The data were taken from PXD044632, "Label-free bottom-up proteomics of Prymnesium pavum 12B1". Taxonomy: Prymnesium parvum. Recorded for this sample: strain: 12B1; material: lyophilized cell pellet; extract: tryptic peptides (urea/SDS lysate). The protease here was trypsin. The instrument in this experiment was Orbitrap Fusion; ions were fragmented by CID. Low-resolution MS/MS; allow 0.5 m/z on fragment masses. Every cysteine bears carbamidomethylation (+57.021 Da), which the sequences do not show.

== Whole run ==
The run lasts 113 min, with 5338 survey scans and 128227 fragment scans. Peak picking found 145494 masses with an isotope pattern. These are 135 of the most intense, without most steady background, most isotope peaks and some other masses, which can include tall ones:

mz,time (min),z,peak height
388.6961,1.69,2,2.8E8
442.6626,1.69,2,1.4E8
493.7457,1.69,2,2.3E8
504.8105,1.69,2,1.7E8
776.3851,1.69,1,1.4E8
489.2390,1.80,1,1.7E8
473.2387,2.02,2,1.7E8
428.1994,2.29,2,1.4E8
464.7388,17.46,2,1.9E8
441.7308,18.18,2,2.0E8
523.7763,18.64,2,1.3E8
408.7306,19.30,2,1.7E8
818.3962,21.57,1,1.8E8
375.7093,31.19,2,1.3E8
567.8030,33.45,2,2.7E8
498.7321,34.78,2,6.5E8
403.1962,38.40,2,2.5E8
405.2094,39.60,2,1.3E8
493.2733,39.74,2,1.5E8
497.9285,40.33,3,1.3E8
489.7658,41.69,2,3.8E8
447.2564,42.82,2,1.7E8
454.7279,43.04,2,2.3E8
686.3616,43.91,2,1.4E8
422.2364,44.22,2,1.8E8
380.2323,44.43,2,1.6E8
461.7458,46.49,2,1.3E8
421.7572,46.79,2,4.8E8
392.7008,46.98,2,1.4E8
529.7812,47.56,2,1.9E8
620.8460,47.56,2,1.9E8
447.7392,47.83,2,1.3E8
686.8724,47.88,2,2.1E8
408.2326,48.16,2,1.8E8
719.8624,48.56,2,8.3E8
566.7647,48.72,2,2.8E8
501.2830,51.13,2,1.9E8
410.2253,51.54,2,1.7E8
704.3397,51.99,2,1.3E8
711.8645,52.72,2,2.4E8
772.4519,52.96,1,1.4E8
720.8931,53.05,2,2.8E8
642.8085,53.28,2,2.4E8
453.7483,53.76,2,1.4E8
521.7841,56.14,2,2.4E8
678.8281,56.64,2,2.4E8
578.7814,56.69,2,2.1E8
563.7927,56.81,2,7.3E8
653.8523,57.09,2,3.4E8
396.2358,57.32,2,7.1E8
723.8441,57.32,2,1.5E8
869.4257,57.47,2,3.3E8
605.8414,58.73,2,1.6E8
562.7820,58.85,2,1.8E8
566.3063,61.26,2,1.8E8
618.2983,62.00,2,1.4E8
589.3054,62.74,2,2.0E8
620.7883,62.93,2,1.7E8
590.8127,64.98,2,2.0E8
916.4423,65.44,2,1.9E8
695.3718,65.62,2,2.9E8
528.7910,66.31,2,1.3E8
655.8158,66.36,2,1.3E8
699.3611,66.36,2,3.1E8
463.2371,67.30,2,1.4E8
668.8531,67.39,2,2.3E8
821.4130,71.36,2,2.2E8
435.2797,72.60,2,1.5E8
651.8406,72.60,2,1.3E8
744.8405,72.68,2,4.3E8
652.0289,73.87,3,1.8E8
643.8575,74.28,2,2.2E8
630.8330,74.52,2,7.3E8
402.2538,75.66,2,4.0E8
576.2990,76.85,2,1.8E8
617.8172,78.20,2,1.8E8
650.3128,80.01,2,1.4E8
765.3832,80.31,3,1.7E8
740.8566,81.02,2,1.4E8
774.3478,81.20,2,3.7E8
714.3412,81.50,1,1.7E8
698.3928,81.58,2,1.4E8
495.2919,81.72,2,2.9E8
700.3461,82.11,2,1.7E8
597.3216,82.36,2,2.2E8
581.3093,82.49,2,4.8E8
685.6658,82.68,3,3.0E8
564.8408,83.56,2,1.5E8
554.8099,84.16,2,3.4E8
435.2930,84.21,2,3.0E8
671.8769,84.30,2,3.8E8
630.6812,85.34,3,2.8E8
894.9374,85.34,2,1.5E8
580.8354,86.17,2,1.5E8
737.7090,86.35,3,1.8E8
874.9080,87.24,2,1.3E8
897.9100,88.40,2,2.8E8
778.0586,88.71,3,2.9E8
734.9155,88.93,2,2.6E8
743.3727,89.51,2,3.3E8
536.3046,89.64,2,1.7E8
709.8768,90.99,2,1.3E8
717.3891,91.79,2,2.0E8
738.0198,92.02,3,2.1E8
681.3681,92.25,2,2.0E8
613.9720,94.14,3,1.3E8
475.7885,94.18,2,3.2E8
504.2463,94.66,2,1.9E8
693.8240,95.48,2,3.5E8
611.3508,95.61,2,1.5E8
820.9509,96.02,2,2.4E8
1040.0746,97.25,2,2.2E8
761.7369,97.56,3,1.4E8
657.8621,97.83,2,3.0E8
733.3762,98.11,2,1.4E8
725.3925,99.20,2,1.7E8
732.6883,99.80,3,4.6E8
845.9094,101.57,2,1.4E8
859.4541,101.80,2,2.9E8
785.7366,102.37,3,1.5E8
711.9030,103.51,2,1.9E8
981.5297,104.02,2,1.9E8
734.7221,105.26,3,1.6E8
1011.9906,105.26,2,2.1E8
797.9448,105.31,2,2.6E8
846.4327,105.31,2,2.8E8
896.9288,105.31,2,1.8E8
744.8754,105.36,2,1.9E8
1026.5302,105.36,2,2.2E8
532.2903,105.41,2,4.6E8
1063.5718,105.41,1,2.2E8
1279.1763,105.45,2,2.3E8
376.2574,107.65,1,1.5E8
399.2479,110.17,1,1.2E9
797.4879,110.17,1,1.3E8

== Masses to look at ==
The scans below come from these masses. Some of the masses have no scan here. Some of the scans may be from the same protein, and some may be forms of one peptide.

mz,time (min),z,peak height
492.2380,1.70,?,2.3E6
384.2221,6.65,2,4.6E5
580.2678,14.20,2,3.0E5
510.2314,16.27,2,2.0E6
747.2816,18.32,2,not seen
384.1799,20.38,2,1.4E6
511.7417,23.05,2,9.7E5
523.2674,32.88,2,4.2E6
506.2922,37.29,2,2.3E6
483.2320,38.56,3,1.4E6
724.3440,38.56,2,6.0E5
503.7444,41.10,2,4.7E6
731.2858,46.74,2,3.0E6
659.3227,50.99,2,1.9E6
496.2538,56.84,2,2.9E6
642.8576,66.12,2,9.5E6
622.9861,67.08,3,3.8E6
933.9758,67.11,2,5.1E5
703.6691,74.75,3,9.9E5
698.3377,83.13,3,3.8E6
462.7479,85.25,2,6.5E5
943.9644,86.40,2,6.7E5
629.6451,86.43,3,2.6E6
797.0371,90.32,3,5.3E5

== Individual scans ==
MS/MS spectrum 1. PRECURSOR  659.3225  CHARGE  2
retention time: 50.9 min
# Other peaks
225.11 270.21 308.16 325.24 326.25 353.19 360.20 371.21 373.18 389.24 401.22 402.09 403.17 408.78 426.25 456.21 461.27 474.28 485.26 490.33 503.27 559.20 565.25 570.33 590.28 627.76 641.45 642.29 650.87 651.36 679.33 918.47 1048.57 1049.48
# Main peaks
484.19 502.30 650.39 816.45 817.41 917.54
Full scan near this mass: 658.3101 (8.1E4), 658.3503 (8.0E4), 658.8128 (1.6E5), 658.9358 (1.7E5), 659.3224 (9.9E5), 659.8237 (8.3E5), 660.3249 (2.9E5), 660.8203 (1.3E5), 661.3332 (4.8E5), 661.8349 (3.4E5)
Peaks accounted for:
y_3 +NAR	360.20
y_4 +T	461.27
y_5 +E	590.28
y_7 +PE	816.45
y_7 2+	408.78
y_8 +T	917.54
y_9 +M	1048.57
b_3 +LGV	270.21
b_4 +M	401.22
b_5 +T	502.30
b_5-H2O	484.19
a_4	373.18
a_5	474.28
precursor-H2O 2+	650.39
b_4 isotope	402.09
b_5 isotope	503.27
y_7 isotope	817.41
y_8 isotope	918.47
y_9 isotope	1049.48
Suggested sequence: LGVMTPEETNAR (prob. 99%)
Source protein: GS catalytic domain-containing protein (AB1Y20_016737, A0AB34IBY2)

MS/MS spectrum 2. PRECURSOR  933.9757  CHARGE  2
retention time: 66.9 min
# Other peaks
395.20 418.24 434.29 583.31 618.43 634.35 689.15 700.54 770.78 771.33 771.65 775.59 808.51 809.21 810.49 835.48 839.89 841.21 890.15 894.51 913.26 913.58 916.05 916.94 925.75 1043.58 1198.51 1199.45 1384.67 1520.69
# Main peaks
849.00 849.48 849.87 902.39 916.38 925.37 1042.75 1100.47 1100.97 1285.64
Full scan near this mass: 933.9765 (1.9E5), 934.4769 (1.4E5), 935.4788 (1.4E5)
Peaks accounted for:
y_4	434.29
y_6 +SL	634.35
y_7 +H	771.33
y_9 +AA	913.58
y_10 +E	1042.75
y_12 +GV	1198.51
y_13 +S	1285.64
y_14 +V	1384.67
y_17 2+ +PNT	849.00
b_16	1520.69
b_9-NH3	808.51
precursor-H2O 2+	925.37
y_10 isotope	1043.58
Suggested sequence: GLPNTVSGVEAAHSLSAEK (prob. 99%)
Source protein: GS catalytic domain-containing protein (AB1Y20_016737, A0AB34IBY2)

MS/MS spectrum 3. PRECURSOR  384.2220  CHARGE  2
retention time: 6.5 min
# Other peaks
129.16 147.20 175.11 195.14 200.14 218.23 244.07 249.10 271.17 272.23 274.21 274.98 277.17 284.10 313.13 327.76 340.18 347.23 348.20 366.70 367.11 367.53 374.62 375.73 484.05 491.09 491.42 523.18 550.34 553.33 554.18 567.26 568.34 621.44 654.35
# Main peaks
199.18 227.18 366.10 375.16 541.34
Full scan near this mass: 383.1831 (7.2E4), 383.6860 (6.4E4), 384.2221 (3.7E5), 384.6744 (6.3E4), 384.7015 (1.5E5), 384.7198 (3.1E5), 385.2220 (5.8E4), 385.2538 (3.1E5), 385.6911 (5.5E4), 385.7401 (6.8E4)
Peaks accounted for:
y_1 +K	147.20
y_2 +A	218.23
y_3 +E	347.23
y_5 +GH	541.34
y_5 2+	271.17
y_6 +L	654.35
y_6 2+	327.76
b_2 +LL	227.18
b_5 +GHE	550.34
b_6 +A	621.44
y_1-H2O	129.16
a_2	199.18
precursor-H2O 2+	375.16
Suggested sequence: LLGHEAK (prob. 99%)
Source protein: GS catalytic domain-containing protein (AB1Y20_016737, A0AB34IBY2)

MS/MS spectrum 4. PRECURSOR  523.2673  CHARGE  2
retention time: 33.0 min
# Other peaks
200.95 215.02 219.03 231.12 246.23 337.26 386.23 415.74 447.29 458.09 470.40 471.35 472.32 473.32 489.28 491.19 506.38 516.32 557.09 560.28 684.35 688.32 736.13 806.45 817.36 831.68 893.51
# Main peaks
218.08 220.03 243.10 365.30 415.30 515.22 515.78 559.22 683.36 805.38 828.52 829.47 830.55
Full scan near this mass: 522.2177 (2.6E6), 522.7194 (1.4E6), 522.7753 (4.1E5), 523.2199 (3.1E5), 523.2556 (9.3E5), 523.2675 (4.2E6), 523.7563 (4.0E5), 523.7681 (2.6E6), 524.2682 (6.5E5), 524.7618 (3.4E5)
Peaks accounted for: none
Suggested sequence: no reliable match

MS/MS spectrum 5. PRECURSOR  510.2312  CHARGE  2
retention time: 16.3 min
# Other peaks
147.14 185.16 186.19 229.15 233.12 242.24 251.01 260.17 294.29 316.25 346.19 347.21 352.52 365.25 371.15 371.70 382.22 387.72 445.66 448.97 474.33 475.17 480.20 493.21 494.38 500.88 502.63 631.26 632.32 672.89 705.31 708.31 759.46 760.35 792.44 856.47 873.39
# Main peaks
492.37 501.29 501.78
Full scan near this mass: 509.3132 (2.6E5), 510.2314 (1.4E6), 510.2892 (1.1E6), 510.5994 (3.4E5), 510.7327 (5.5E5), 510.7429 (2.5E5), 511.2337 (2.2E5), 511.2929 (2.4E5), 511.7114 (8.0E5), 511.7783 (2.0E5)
Peaks accounted for:
y_1 +K	147.14
y_2 +F	294.29
y_3 +A	365.25
y_5 +HE	631.26
y_6 +Q	759.46
b_7	873.39
b_3-H2O	371.15
a_2	233.12
precursor-H2O 2+	501.29
y_5 isotope	632.32
y_6 isotope	760.35
Suggested sequence: EMQHEAFK (prob. 99%)
Source protein: GS catalytic domain-containing protein (AB1Y20_016737, A0AB34IBY2)

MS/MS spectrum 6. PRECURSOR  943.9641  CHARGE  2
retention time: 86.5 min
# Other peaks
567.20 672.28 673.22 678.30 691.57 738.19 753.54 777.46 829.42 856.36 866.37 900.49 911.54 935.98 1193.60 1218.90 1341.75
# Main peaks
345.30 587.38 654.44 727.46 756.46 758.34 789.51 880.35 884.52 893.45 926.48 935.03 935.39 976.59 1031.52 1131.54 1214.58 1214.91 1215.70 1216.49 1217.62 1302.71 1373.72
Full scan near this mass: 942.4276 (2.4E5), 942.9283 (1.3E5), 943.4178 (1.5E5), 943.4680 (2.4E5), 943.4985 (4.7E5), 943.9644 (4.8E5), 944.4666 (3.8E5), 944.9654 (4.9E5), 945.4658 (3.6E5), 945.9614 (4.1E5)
Peaks accounted for:
y_8	756.46
y_9 +Q	884.52
y_10 +F	1031.52
y_11 +W	1217.62
y_15 2+	829.42
b_8	856.36
b_10 +FQ	1131.54
b_12 +PL	1341.75
precursor-H2O 2+	935.03
Suggested sequence: GATMATHWFQPLGSAGVR (prob. 90%)
Source protein: GS catalytic domain-containing protein (AB1Y20_016737, A0AB34IBY2)

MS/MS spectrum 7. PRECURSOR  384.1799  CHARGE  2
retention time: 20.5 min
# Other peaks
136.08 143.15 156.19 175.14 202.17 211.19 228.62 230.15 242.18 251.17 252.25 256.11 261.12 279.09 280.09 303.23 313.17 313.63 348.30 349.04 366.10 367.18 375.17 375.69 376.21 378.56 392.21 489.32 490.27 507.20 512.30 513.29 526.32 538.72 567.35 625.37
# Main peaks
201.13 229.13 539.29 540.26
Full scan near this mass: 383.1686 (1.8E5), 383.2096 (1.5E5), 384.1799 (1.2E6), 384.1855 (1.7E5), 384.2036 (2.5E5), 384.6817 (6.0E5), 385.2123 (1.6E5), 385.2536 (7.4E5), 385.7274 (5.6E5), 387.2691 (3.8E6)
Peaks accounted for: none
Suggested sequence: none found

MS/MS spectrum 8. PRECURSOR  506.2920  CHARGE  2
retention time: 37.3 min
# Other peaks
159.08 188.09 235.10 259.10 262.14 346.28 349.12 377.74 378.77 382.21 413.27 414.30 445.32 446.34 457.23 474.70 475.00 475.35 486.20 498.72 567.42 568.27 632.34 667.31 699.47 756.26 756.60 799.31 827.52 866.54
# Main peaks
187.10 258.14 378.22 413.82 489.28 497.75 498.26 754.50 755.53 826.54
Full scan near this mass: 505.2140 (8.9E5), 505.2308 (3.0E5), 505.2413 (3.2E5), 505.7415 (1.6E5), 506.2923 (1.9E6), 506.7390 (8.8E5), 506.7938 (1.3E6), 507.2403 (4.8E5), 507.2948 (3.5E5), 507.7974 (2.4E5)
Peaks accounted for:
y_3 +AQK	346.28
y_4 +V	445.32
y_7 +PLV	754.50
y_7 2+	378.22
y_8 2+ +A	413.27
b_2 +GE	187.10
b_3 +A	258.14
b_6 +PLV	567.42
a_2	159.08
precursor-H2O 2+	497.75
precursor-NH3 2+	498.26
Suggested sequence: GEAPLVVAQK (prob. 90%)
Source protein: GS catalytic domain-containing protein (AB1Y20_016737, A0AB34IBY2)

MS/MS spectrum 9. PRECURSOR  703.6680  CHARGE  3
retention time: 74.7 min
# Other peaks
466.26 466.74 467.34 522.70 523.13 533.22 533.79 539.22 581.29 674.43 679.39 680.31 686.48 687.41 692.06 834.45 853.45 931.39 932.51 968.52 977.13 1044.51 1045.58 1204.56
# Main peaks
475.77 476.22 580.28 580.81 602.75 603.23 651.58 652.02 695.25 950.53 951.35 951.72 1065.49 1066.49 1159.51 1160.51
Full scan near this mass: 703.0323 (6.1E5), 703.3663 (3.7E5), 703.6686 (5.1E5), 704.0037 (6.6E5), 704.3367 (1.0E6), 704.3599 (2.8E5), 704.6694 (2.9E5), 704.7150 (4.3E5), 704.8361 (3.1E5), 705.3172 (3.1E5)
Peaks accounted for:
y_5	679.39
y_7 +SS	853.45
y_8 +P	950.53
y_8 2+	475.77
y_9 +D	1065.49
y_9 2+	533.22
b_6	539.22
b_10	931.39
b_10 2+	466.26
b_11 +L	1044.51
b_11 2+	523.13
b_12 +D	1159.51
b_12 2+	580.28
y_8-H2O	932.51
y_5 isotope	680.31
y_8 isotope	951.35
Suggested sequence: ATHTAGGYTALDPSSPM[+15.9949]FIR (prob. 90%)
Source protein: GS catalytic domain-containing protein (AB1Y20_016737, A0AB34IBY2)

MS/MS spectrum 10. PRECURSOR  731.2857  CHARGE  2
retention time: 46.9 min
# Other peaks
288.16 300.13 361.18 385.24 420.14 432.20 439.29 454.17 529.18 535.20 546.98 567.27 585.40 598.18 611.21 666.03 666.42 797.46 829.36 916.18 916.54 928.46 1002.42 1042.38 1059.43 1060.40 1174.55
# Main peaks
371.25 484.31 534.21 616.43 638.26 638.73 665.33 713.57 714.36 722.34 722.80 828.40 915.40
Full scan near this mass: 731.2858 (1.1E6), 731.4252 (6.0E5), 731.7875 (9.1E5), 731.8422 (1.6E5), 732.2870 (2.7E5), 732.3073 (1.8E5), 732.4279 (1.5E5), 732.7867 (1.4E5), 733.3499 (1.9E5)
Peaks accounted for:
y_4	420.14
y_5 +N	534.21
y_6 +M	665.33
y_7 +Y	828.40
y_8 +S	915.40
y_9 +S	1002.42
y_10 +G	1059.43
y_11 +D	1174.55
y_12 2+ +T	638.26
b_9	928.46
b_10 +N	1042.38
b_4-H2O	385.24
b_6-H2O	529.18
a_5	432.20
precursor-H2O 2+	722.34
y_5 isotope	535.20
y_7 isotope	829.36
y_10 isotope	1060.40
Suggested sequence: GETDGSSYMNGGMR (prob. 99%)
Source protein: GS catalytic domain-containing protein (AB1Y20_016737, A0AB34IBY2)

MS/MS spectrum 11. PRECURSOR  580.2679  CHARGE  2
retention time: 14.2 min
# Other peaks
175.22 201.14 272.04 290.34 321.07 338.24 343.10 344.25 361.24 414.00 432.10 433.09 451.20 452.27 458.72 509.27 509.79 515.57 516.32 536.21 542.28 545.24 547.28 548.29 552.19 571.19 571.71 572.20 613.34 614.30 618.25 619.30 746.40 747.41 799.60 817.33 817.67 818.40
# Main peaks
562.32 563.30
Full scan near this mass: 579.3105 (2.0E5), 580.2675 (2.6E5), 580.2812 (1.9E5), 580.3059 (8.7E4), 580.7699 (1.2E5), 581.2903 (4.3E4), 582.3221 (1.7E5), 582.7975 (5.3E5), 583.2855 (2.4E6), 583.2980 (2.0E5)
Peaks accounted for:
y_1 +R	175.22
y_3 +AD	361.24
y_4 +A	432.10
y_5 +D	547.28
y_6 +A	618.25
y_7 +Q	746.40
y_8 +A	817.33
y_10 2+ +AE	509.27
b_4	343.10
b_6 +AQ	542.28
b_7 +A	613.34
y_2-H2O	272.04
precursor-H2O 2+	571.19
y_5 isotope	548.29
y_6 isotope	619.30
y_7 isotope	747.41
Suggested sequence: AAAEAQADAADR (prob. 99%)
Source protein: Uncharacterized protein (AB1Y20_001965, A0AB34J9V1)

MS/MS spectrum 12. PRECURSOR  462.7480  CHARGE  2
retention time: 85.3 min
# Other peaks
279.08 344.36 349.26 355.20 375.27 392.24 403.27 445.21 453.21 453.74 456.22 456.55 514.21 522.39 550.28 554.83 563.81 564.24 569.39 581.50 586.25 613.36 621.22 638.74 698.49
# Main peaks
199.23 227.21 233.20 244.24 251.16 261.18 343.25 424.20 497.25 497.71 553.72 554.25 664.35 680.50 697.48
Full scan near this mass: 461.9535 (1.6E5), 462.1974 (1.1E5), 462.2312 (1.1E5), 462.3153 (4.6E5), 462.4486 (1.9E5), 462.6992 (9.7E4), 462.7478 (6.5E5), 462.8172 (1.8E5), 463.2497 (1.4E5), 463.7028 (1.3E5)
Peaks accounted for:
y_3 +IDR	403.27
y_4 +F	550.28
y_5 +N	664.35
b_2 +FL	261.18
b_3 +N	375.27
b_4 +F	522.39
a_2	233.20
precursor-H2O 2+	453.74
Suggested sequence: FLNFIDR (prob. 30%)
Source protein: PIPK domain-containing protein (AB1Y20_008345, A0AB34IUL1), if the peptide is right

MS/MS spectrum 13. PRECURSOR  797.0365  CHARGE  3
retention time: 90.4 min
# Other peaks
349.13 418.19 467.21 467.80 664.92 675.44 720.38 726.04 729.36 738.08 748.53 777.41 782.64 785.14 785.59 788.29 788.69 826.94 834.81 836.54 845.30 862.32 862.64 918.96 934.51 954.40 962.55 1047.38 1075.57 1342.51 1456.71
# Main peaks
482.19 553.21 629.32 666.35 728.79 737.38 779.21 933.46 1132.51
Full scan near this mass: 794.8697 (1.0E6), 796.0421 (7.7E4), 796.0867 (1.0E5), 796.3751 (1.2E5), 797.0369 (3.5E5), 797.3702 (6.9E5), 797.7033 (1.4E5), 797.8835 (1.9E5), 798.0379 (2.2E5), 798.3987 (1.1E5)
Peaks accounted for:
y_3 +CM[+15.9949]R	482.19
y_4 +A	553.21
y_5 +L	666.35
y_6 +A	737.38
y_7 +V	836.54
y_8 +P	933.46
y_8 2+	467.21
y_11 2+ +PLN	629.32
y_12 2+ +A	664.92
b_10	1132.51
b_12 +PL	1342.51
b_13 +N	1456.71
b_13 2+	728.79
b_14 2+ +P	777.41
b_15 2+ +V	826.94
b_16 2+ +A	862.32
b_17 2+ +L	918.96
b_18 2+ +A	954.40
y_8 isotope	934.51
Suggested sequence: GQELSDHYMAPLNPVALACM[+15.9949]R (prob. 90%)
Source protein: GS catalytic domain-containing protein (AB1Y20_016737, A0AB34IBY2)

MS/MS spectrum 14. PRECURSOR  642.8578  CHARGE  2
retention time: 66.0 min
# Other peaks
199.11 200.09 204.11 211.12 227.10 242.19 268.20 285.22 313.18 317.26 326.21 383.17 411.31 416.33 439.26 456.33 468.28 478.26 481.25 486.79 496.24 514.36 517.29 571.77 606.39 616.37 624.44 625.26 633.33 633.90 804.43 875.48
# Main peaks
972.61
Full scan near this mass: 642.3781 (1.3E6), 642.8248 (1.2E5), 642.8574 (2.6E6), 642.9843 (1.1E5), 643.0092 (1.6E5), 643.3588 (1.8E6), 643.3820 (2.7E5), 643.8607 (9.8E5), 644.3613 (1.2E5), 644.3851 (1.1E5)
Peaks accounted for:
y_5	517.29
y_6 +V	616.37
y_8 +ST	804.43
y_10 +PA	972.61
y_10 2+	486.79
b_3 +AAG	200.09
b_4 +L	313.18
b_6 +PA	481.25
a_4	285.22
precursor-H2O 2+	633.90
Suggested sequence: AAGLPASTVGALEK (prob. 99%)
Source protein: GS catalytic domain-containing protein (AB1Y20_016737, A0AB34IBY2)

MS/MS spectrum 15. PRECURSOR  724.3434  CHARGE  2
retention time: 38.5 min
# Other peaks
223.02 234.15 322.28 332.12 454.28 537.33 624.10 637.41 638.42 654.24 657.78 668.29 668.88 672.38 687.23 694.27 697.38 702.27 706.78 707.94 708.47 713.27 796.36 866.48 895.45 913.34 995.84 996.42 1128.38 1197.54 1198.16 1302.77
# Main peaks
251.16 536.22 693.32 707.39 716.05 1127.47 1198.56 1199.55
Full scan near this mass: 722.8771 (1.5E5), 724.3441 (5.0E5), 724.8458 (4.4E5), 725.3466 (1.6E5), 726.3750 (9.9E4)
Peaks accounted for:
y_4	536.22
y_5 +T	637.41
y_8 +AAS	866.48
y_11 +AME	1197.54
b_2 +LH	251.16
b_3 +A	322.28
b_2-NH3	234.15
a_2	223.02
y_6-NH3 or b_7-NH3	707.39
y_4 isotope	537.33
Suggested sequence: LHAMEAASTPYEK (prob. 99%)
Source protein: GS catalytic domain-containing protein (AB1Y20_016737, A0AB34IBY2)

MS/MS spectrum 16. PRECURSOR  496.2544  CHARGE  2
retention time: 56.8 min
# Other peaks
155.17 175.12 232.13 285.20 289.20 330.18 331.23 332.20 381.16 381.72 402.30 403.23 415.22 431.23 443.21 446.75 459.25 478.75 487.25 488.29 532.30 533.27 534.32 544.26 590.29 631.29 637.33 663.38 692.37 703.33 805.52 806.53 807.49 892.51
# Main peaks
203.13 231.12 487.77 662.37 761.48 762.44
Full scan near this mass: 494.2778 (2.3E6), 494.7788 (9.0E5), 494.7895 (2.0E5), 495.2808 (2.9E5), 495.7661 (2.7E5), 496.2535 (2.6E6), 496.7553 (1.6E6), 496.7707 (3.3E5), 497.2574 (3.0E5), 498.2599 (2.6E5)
Peaks accounted for:
y_1 +R	175.12
y_2 +N	289.20
y_3 +I	402.30
y_4 +M	533.27
y_5 +E	662.37
y_6 +V	761.48
y_6 2+	381.16
y_7 +M	892.51
y_7 2+	446.75
b_2 +VM	231.12
b_3 +V	330.18
b_4 +E	459.25
b_5 +M	590.29
b_6 +I	703.33
a_2	203.13
a_4	431.23
precursor-H2O 2+	487.25
y_3 isotope	403.23
y_4 isotope	534.32
y_5 isotope	663.38
y_6 isotope	762.44
Suggested sequence: VMVEMINR (prob. 99%)
Source protein: GS catalytic domain-containing protein (AB1Y20_016737, A0AB34IBY2)

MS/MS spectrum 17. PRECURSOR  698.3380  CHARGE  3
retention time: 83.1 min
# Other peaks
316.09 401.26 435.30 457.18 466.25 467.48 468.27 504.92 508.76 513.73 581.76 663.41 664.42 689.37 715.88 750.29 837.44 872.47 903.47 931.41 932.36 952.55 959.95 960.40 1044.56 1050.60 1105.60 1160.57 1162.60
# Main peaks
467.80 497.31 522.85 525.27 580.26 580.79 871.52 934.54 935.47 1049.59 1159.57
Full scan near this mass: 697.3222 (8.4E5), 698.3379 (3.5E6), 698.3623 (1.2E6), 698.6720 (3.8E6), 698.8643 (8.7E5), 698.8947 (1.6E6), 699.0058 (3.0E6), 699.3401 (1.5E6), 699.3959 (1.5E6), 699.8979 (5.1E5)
Relative to scan 9, this peptide measures about 15.99 Da lighter. Shared peaks include that scan's b_10, b_10 2+, b_11, b_11 2+, b_12 and b_12 2+. Moved by the same mass, divided by the ion's charge: scan 9's y_5 to 663.41, y_7 to 837.44, y_8 to 934.54, y_8 2+ to 467.80, y_9 to 1049.59.
Peaks accounted for:
y_3 +FIR	435.30
y_5 +PM	663.41
y_6 +S	750.29
y_7 +S	837.44
y_8 +P	934.54
y_8 2+	467.80
y_9 +D	1049.59
y_9 2+	525.27
y_10 +L	1162.60
b_10	931.41
b_10 2+	466.25
b_11 +L	1044.56
b_11 2+	522.85
b_12 +D	1159.57
b_12 2+	580.26
b_15 2+ +PSS	715.88
b_18 2+ +PMF	903.47
b_19 2+ +I	959.95
b_10-H2O 2+	457.18
b_11-H2O 2+	513.73
y_5 isotope	664.42
b_10 isotope	932.36
y_8 isotope	935.47
y_9 isotope	1050.60
b_12 isotope	1160.57
Suggested sequence: ATHTAGGYTALDPSSPMFIR (prob. 90%)
Source protein: GS catalytic domain-containing protein (AB1Y20_016737, A0AB34IBY2)

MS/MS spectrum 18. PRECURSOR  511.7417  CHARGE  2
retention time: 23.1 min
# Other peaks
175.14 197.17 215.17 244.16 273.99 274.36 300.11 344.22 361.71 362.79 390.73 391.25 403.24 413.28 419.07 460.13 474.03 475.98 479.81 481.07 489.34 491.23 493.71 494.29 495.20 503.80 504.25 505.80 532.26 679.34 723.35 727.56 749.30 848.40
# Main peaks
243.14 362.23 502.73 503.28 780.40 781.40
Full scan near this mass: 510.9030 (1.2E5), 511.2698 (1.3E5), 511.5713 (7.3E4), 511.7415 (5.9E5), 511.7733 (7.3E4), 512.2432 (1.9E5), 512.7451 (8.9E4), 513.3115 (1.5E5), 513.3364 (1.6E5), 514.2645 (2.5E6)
Peaks accounted for:
y_1 +R	175.14
y_3 +EV	403.24
y_4 +E	532.26
y_5 +M[+15.9949]	679.34
y_6 +T	780.40
y_6 2+	390.73
b_2 +LE	243.14
b_3 +T	344.22
b_4 +M[+15.9949]	491.23
b_6 +EE	749.30
b_7 +V	848.40
a_2	215.17
precursor-H2O 2+	502.73
y_6 isotope	781.40
Suggested sequence: LETM[+15.9949]EEVR (prob. 99%)
Source protein: GS catalytic domain-containing protein (AB1Y20_016737, A0AB34IBY2)

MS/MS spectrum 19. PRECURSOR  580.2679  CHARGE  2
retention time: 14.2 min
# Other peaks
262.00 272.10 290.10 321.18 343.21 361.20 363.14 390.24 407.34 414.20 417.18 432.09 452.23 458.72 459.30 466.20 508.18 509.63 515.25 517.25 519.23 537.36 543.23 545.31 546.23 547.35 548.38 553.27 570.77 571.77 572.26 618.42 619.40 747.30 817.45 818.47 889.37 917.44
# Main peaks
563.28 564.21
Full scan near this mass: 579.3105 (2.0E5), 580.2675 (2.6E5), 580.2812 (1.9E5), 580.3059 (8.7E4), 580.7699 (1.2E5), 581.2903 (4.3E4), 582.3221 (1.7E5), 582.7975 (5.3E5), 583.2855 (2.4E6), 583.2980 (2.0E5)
Same precursor as scan 11 and at about the same time. Recurring here: scan 11's y_3, y_4, y_6, y_8 and y_10 2+.
Peaks accounted for:
y_2 +DR	290.10
y_3 +A	361.20
y_4 +A	432.09
y_6 +AD	618.42
y_8 +AQ	817.45
y_10 2+ +AE	509.63
y_2-H2O	272.10
precursor-NH3 2+	572.26
Suggested sequence: AAAEAQADAADR (prob. 99%)
Source protein: Uncharacterized protein (AB1Y20_001965, A0AB34J9V1)

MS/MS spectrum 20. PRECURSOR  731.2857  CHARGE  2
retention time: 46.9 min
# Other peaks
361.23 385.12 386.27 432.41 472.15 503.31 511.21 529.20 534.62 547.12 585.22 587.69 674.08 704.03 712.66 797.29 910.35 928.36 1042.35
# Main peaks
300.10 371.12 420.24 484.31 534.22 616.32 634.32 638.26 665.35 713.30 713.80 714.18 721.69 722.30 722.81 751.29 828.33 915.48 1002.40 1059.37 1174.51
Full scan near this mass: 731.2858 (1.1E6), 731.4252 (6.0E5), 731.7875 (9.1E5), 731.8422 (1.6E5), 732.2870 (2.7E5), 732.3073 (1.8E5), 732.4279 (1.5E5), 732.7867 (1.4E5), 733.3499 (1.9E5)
The same precursor as scan 10 and at about the same time. Recurring here: scan 10's y_5, y_6, y_7, y_8, y_9, y_10, y_11 and y_12 2+.
Peaks accounted for:
y_4	420.24
y_5 +N	534.22
y_6 +M	665.35
y_7 +Y	828.33
y_8 +S	915.48
y_9 +S	1002.40
y_10 +G	1059.37
y_11 +D	1174.51
y_11 2+	587.69
y_12 2+ +T	638.26
b_6	547.12
b_7 +S	634.32
b_8 +Y	797.29
b_9 +M	928.36
b_10 +N	1042.35
b_4-H2O	385.12
b_6-H2O	529.20
b_7-H2O	616.32
b_9-H2O	910.35
precursor-H2O 2+	722.30
Suggested sequence: GETDGSSYMNGGMR (prob. 99%)
Source protein: GS catalytic domain-containing protein (AB1Y20_016737, A0AB34IBY2)

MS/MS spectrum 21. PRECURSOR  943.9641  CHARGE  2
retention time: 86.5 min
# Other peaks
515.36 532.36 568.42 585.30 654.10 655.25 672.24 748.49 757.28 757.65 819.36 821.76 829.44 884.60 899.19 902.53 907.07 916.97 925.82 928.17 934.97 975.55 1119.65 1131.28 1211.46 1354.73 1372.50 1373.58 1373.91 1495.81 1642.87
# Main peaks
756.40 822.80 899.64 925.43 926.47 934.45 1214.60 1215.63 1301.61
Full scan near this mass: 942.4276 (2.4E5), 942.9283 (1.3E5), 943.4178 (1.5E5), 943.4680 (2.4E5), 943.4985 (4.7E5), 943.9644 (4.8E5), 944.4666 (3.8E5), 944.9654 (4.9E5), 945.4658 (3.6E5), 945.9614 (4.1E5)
Peaks accounted for:
y_8	975.55
y_11 +PAA	1214.60
y_12 +S	1301.61
y_13 +A	1372.50
y_16 2+ +GSQ	822.80
b_7	585.30
b_8 +S	672.24
b_17	1642.87
y_13-H2O	1354.73
b_7-NH3	568.42
precursor-H2O 2+	934.45
y_11 isotope	1215.63
y_13 isotope	1373.58
Suggested sequence: GALGSQASPAAWEDSITPK via the M+1 peak (prob. 85%)

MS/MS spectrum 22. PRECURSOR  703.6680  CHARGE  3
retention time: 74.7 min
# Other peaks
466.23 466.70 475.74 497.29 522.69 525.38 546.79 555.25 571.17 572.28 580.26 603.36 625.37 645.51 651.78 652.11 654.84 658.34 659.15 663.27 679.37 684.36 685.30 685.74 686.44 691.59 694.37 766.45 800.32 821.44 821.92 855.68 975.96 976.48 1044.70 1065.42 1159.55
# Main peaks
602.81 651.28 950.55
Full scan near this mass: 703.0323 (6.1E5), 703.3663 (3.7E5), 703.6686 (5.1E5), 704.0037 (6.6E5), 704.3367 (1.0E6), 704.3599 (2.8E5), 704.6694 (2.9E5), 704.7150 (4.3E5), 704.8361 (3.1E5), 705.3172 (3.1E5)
Same precursor as scan 9 and at about the same time. Shared peaks include scan 9's b_11, b_11 2+, b_12, b_12 2+, y_5, y_8, y_8 2+ and y_9.
Peaks accounted for:
y_5	679.37
y_6 +S	766.45
y_8 +PS	950.55
y_8 2+	475.74
y_9 +D	1065.42
y_11 2+ +AL	625.37
b_10 2+	466.23
b_11 +L	1044.70
b_11 2+	522.69
b_12 +D	1159.55
b_12 2+	580.26
Suggested sequence: ATHTAGGYTALDPSSPM[+15.9949]FIR (prob. 90%)
Source protein: GS catalytic domain-containing protein (AB1Y20_016737, A0AB34IBY2)

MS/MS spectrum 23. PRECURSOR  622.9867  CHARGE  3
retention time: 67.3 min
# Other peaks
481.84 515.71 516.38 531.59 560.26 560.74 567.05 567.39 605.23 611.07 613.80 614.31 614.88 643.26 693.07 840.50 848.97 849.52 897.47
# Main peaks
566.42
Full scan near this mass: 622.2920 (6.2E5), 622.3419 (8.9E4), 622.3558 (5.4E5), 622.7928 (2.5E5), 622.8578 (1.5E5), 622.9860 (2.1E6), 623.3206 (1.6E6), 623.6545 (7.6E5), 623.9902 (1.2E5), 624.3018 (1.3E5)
Peaks accounted for:
y_13 2+	643.26
y_17 2+	848.97
y_17 3+	566.42
Suggested sequence: GLPNTVSGVEAAHSLSAEK (prob. 60%)
Source protein: GS catalytic domain-containing protein (AB1Y20_016737, A0AB34IBY2), if the peptide is right

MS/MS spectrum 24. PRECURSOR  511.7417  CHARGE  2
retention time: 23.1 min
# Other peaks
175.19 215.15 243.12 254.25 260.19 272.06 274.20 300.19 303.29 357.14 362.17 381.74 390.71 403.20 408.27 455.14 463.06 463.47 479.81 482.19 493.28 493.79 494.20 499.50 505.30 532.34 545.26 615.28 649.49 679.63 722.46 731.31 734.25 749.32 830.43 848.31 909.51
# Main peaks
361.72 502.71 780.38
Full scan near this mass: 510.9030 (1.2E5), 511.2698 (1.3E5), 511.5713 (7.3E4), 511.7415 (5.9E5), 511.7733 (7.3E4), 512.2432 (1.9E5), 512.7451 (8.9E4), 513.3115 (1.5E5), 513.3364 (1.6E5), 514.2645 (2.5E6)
Same precursor as scan 18 and at about the same time. Shared peaks include scan 18's b_2, b_6, b_7, y_1, y_3, y_4, y_6 and y_6 2+.
Peaks accounted for:
y_1 +R	175.19
y_2 +V	274.20
y_3 +E	403.20
y_4 +E	532.34
y_6 +TM[+15.9949]	780.38
y_6 2+	390.71
y_7 +E	909.51
b_2 +LE	243.12
b_6	749.32
b_7 +V	848.31
b_6-H2O	731.31
b_7-H2O	830.43
a_2	215.15
precursor-H2O 2+	502.71
Suggested sequence: LETM[+15.9949]EEVR (prob. 99%)
Source protein: GS catalytic domain-containing protein (AB1Y20_016737, A0AB34IBY2)

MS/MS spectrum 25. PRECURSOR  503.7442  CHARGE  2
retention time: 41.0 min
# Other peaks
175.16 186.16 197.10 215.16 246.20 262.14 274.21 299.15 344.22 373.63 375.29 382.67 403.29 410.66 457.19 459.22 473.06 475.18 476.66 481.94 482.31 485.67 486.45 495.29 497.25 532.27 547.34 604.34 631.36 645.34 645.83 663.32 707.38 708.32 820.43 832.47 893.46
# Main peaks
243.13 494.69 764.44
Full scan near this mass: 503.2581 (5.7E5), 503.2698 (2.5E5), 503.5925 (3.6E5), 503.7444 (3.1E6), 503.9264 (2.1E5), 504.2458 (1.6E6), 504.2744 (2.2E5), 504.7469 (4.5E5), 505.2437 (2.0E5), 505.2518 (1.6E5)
Relative to scan 18, this peptide measures about 16.00 Da lighter. The peaks in common include scan 18's b_2, b_3, y_1, y_3 and y_4. Shifted by that mass, divided by the ion's charge: scan 18's b_4 to 475.18, b_7 to 832.47, y_5 to 663.32, y_6 to 764.44, y_6 2+ to 382.67.
Peaks accounted for:
y_1 +R	175.16
y_2 +V	274.21
y_3 +E	403.29
y_4 +E	532.27
y_5 +M	663.32
y_6 +T	764.44
y_6 2+	382.67
y_7 +E	893.46
b_2 +LE	243.13
b_3 +T	344.22
b_4 +M	475.18
b_5 +E	604.34
b_7 +EV	832.47
y_5-H2O	645.34
b_4-H2O	457.19
a_2	215.16
precursor-H2O 2+	494.69
Suggested sequence: LETMEEVR (prob. 99%)
Source protein: GS catalytic domain-containing protein (AB1Y20_016737, A0AB34IBY2)

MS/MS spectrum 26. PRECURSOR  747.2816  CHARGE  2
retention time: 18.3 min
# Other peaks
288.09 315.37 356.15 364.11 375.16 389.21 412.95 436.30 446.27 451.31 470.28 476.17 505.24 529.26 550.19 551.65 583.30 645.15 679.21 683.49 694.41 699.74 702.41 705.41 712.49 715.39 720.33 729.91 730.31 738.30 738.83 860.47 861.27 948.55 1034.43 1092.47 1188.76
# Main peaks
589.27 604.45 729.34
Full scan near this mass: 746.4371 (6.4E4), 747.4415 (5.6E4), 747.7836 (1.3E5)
Peaks accounted for:
y_4	436.30
y_5 +N	550.19
y_7 +YM[+15.9949]	860.47
y_9 +SS	1034.43
b_3 +GET	288.09
b_6-H2O	529.26
a_4	375.16
precursor-H2O 2+	738.30
Suggested sequence: GETDGSSYM[+15.9949]NGGM[+15.9949]R (prob. 90%)
Source protein: GS catalytic domain-containing protein (AB1Y20_016737, A0AB34IBY2)

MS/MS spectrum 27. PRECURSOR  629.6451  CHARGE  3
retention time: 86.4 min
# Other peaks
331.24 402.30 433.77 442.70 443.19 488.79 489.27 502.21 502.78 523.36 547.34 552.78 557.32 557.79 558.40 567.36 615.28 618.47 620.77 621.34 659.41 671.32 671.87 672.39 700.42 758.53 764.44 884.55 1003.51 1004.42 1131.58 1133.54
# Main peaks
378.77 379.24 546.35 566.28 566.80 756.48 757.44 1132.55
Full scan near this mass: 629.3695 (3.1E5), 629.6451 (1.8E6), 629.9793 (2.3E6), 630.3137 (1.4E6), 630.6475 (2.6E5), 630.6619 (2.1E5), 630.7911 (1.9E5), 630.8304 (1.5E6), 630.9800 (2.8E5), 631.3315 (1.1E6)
Same neutral mass as scan 6, at another charge and at about the same time. The peaks in common include that scan's b_10, y_8 and y_9.
Peaks accounted for:
y_3 +GVR	331.24
y_4 +A	402.30
y_5 +S	489.27
y_6 +G	546.35
y_7 +L	659.41
y_8 +P	756.48
y_8 2+	378.77
y_9 +Q	884.55
y_9 2+	442.70
b_9	1003.51
b_9 2+	502.21
b_10 +Q	1131.58
b_10 2+	566.28
b_11 2+ +P	615.28
b_12 2+ +L	671.32
y_9-H2O 2+	433.77
b_10-H2O 2+	557.32
y_6 isotope	547.34
Suggested sequence: GATMATHWFQPLGSAGVR (prob. 90%)
Source protein: GS catalytic domain-containing protein (AB1Y20_016737, A0AB34IBY2)

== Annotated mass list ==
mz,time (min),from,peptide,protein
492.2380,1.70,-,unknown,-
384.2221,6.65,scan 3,LLGHEAK,GS catalytic domain-containing protein (A0AB34IBY2)
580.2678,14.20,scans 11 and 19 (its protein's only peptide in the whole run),AAAEAQADAADR,Uncharacterized protein (A0AB34J9V1) (rests on one peptide)
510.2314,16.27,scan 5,EMQHEAFK,GS catalytic domain-containing protein (A0AB34IBY2)
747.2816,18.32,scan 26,GETDGSSYM[+15.9949]NGGM[+15.9949]R,GS catalytic domain-containing protein (A0AB34IBY2)
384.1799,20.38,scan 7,unknown,-
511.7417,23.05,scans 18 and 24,LETM[+15.9949]EEVR,GS catalytic domain-containing protein (A0AB34IBY2)
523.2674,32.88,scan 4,unknown,-
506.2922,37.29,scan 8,GEAPLVVAQK,GS catalytic domain-containing protein (A0AB34IBY2)
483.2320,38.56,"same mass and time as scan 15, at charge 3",LHAMEAASTPYEK,GS catalytic domain-containing protein (A0AB34IBY2)
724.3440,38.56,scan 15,LHAMEAASTPYEK,GS catalytic domain-containing protein (A0AB34IBY2)
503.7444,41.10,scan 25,LETMEEVR,GS catalytic domain-containing protein (A0AB34IBY2)
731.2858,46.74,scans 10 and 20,GETDGSSYMNGGMR,GS catalytic domain-containing protein (A0AB34IBY2)
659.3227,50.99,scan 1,LGVMTPEETNAR,GS catalytic domain-containing protein (A0AB34IBY2)
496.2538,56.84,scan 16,VMVEMINR,GS catalytic domain-containing protein (A0AB34IBY2)
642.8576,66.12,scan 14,AAGLPASTVGALEK,GS catalytic domain-containing protein (A0AB34IBY2)
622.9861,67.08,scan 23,GLPNTVSGVEAAHSLSAEK (uncertain),"GS catalytic domain-containing protein (A0AB34IBY2), if the peptide is right"
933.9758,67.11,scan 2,GLPNTVSGVEAAHSLSAEK,GS catalytic domain-containing protein (A0AB34IBY2)
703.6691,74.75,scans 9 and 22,ATHTAGGYTALDPSSPM[+15.9949]FIR,GS catalytic domain-containing protein (A0AB34IBY2)
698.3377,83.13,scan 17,ATHTAGGYTALDPSSPMFIR,GS catalytic domain-containing protein (A0AB34IBY2)
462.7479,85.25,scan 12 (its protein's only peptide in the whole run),FLNFIDR (only a guess),"PIPK domain-containing protein (A0AB34IUL1), if the peptide is right (rests on one peptide)"
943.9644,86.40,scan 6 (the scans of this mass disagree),GATMATHWFQPLGSAGVR,GS catalytic domain-containing protein (A0AB34IBY2)
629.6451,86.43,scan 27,GATMATHWFQPLGSAGVR,GS catalytic domain-containing protein (A0AB34IBY2)
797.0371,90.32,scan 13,GQELSDHYMAPLNPVALACM[+15.9949]R,GS catalytic domain-containing protein (A0AB34IBY2)

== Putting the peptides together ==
- Scans 1, 2, 3, 5, 6, 8, 9, 10, 13, 14, 15, 16, 17, 18, 20, 22, 24, 25, 26 and 27: 13 peptides of GS catalytic domain-containing protein (AB1Y20_016737, A0AB34IBY2). These scans cover residues 115-132, 164-197, 238-244, 285-313, 548-557, 584-602, 610-621, 639-646, 654-667, 676-688 and 697-704 of its 743 residues. Scan 23 may belong here too.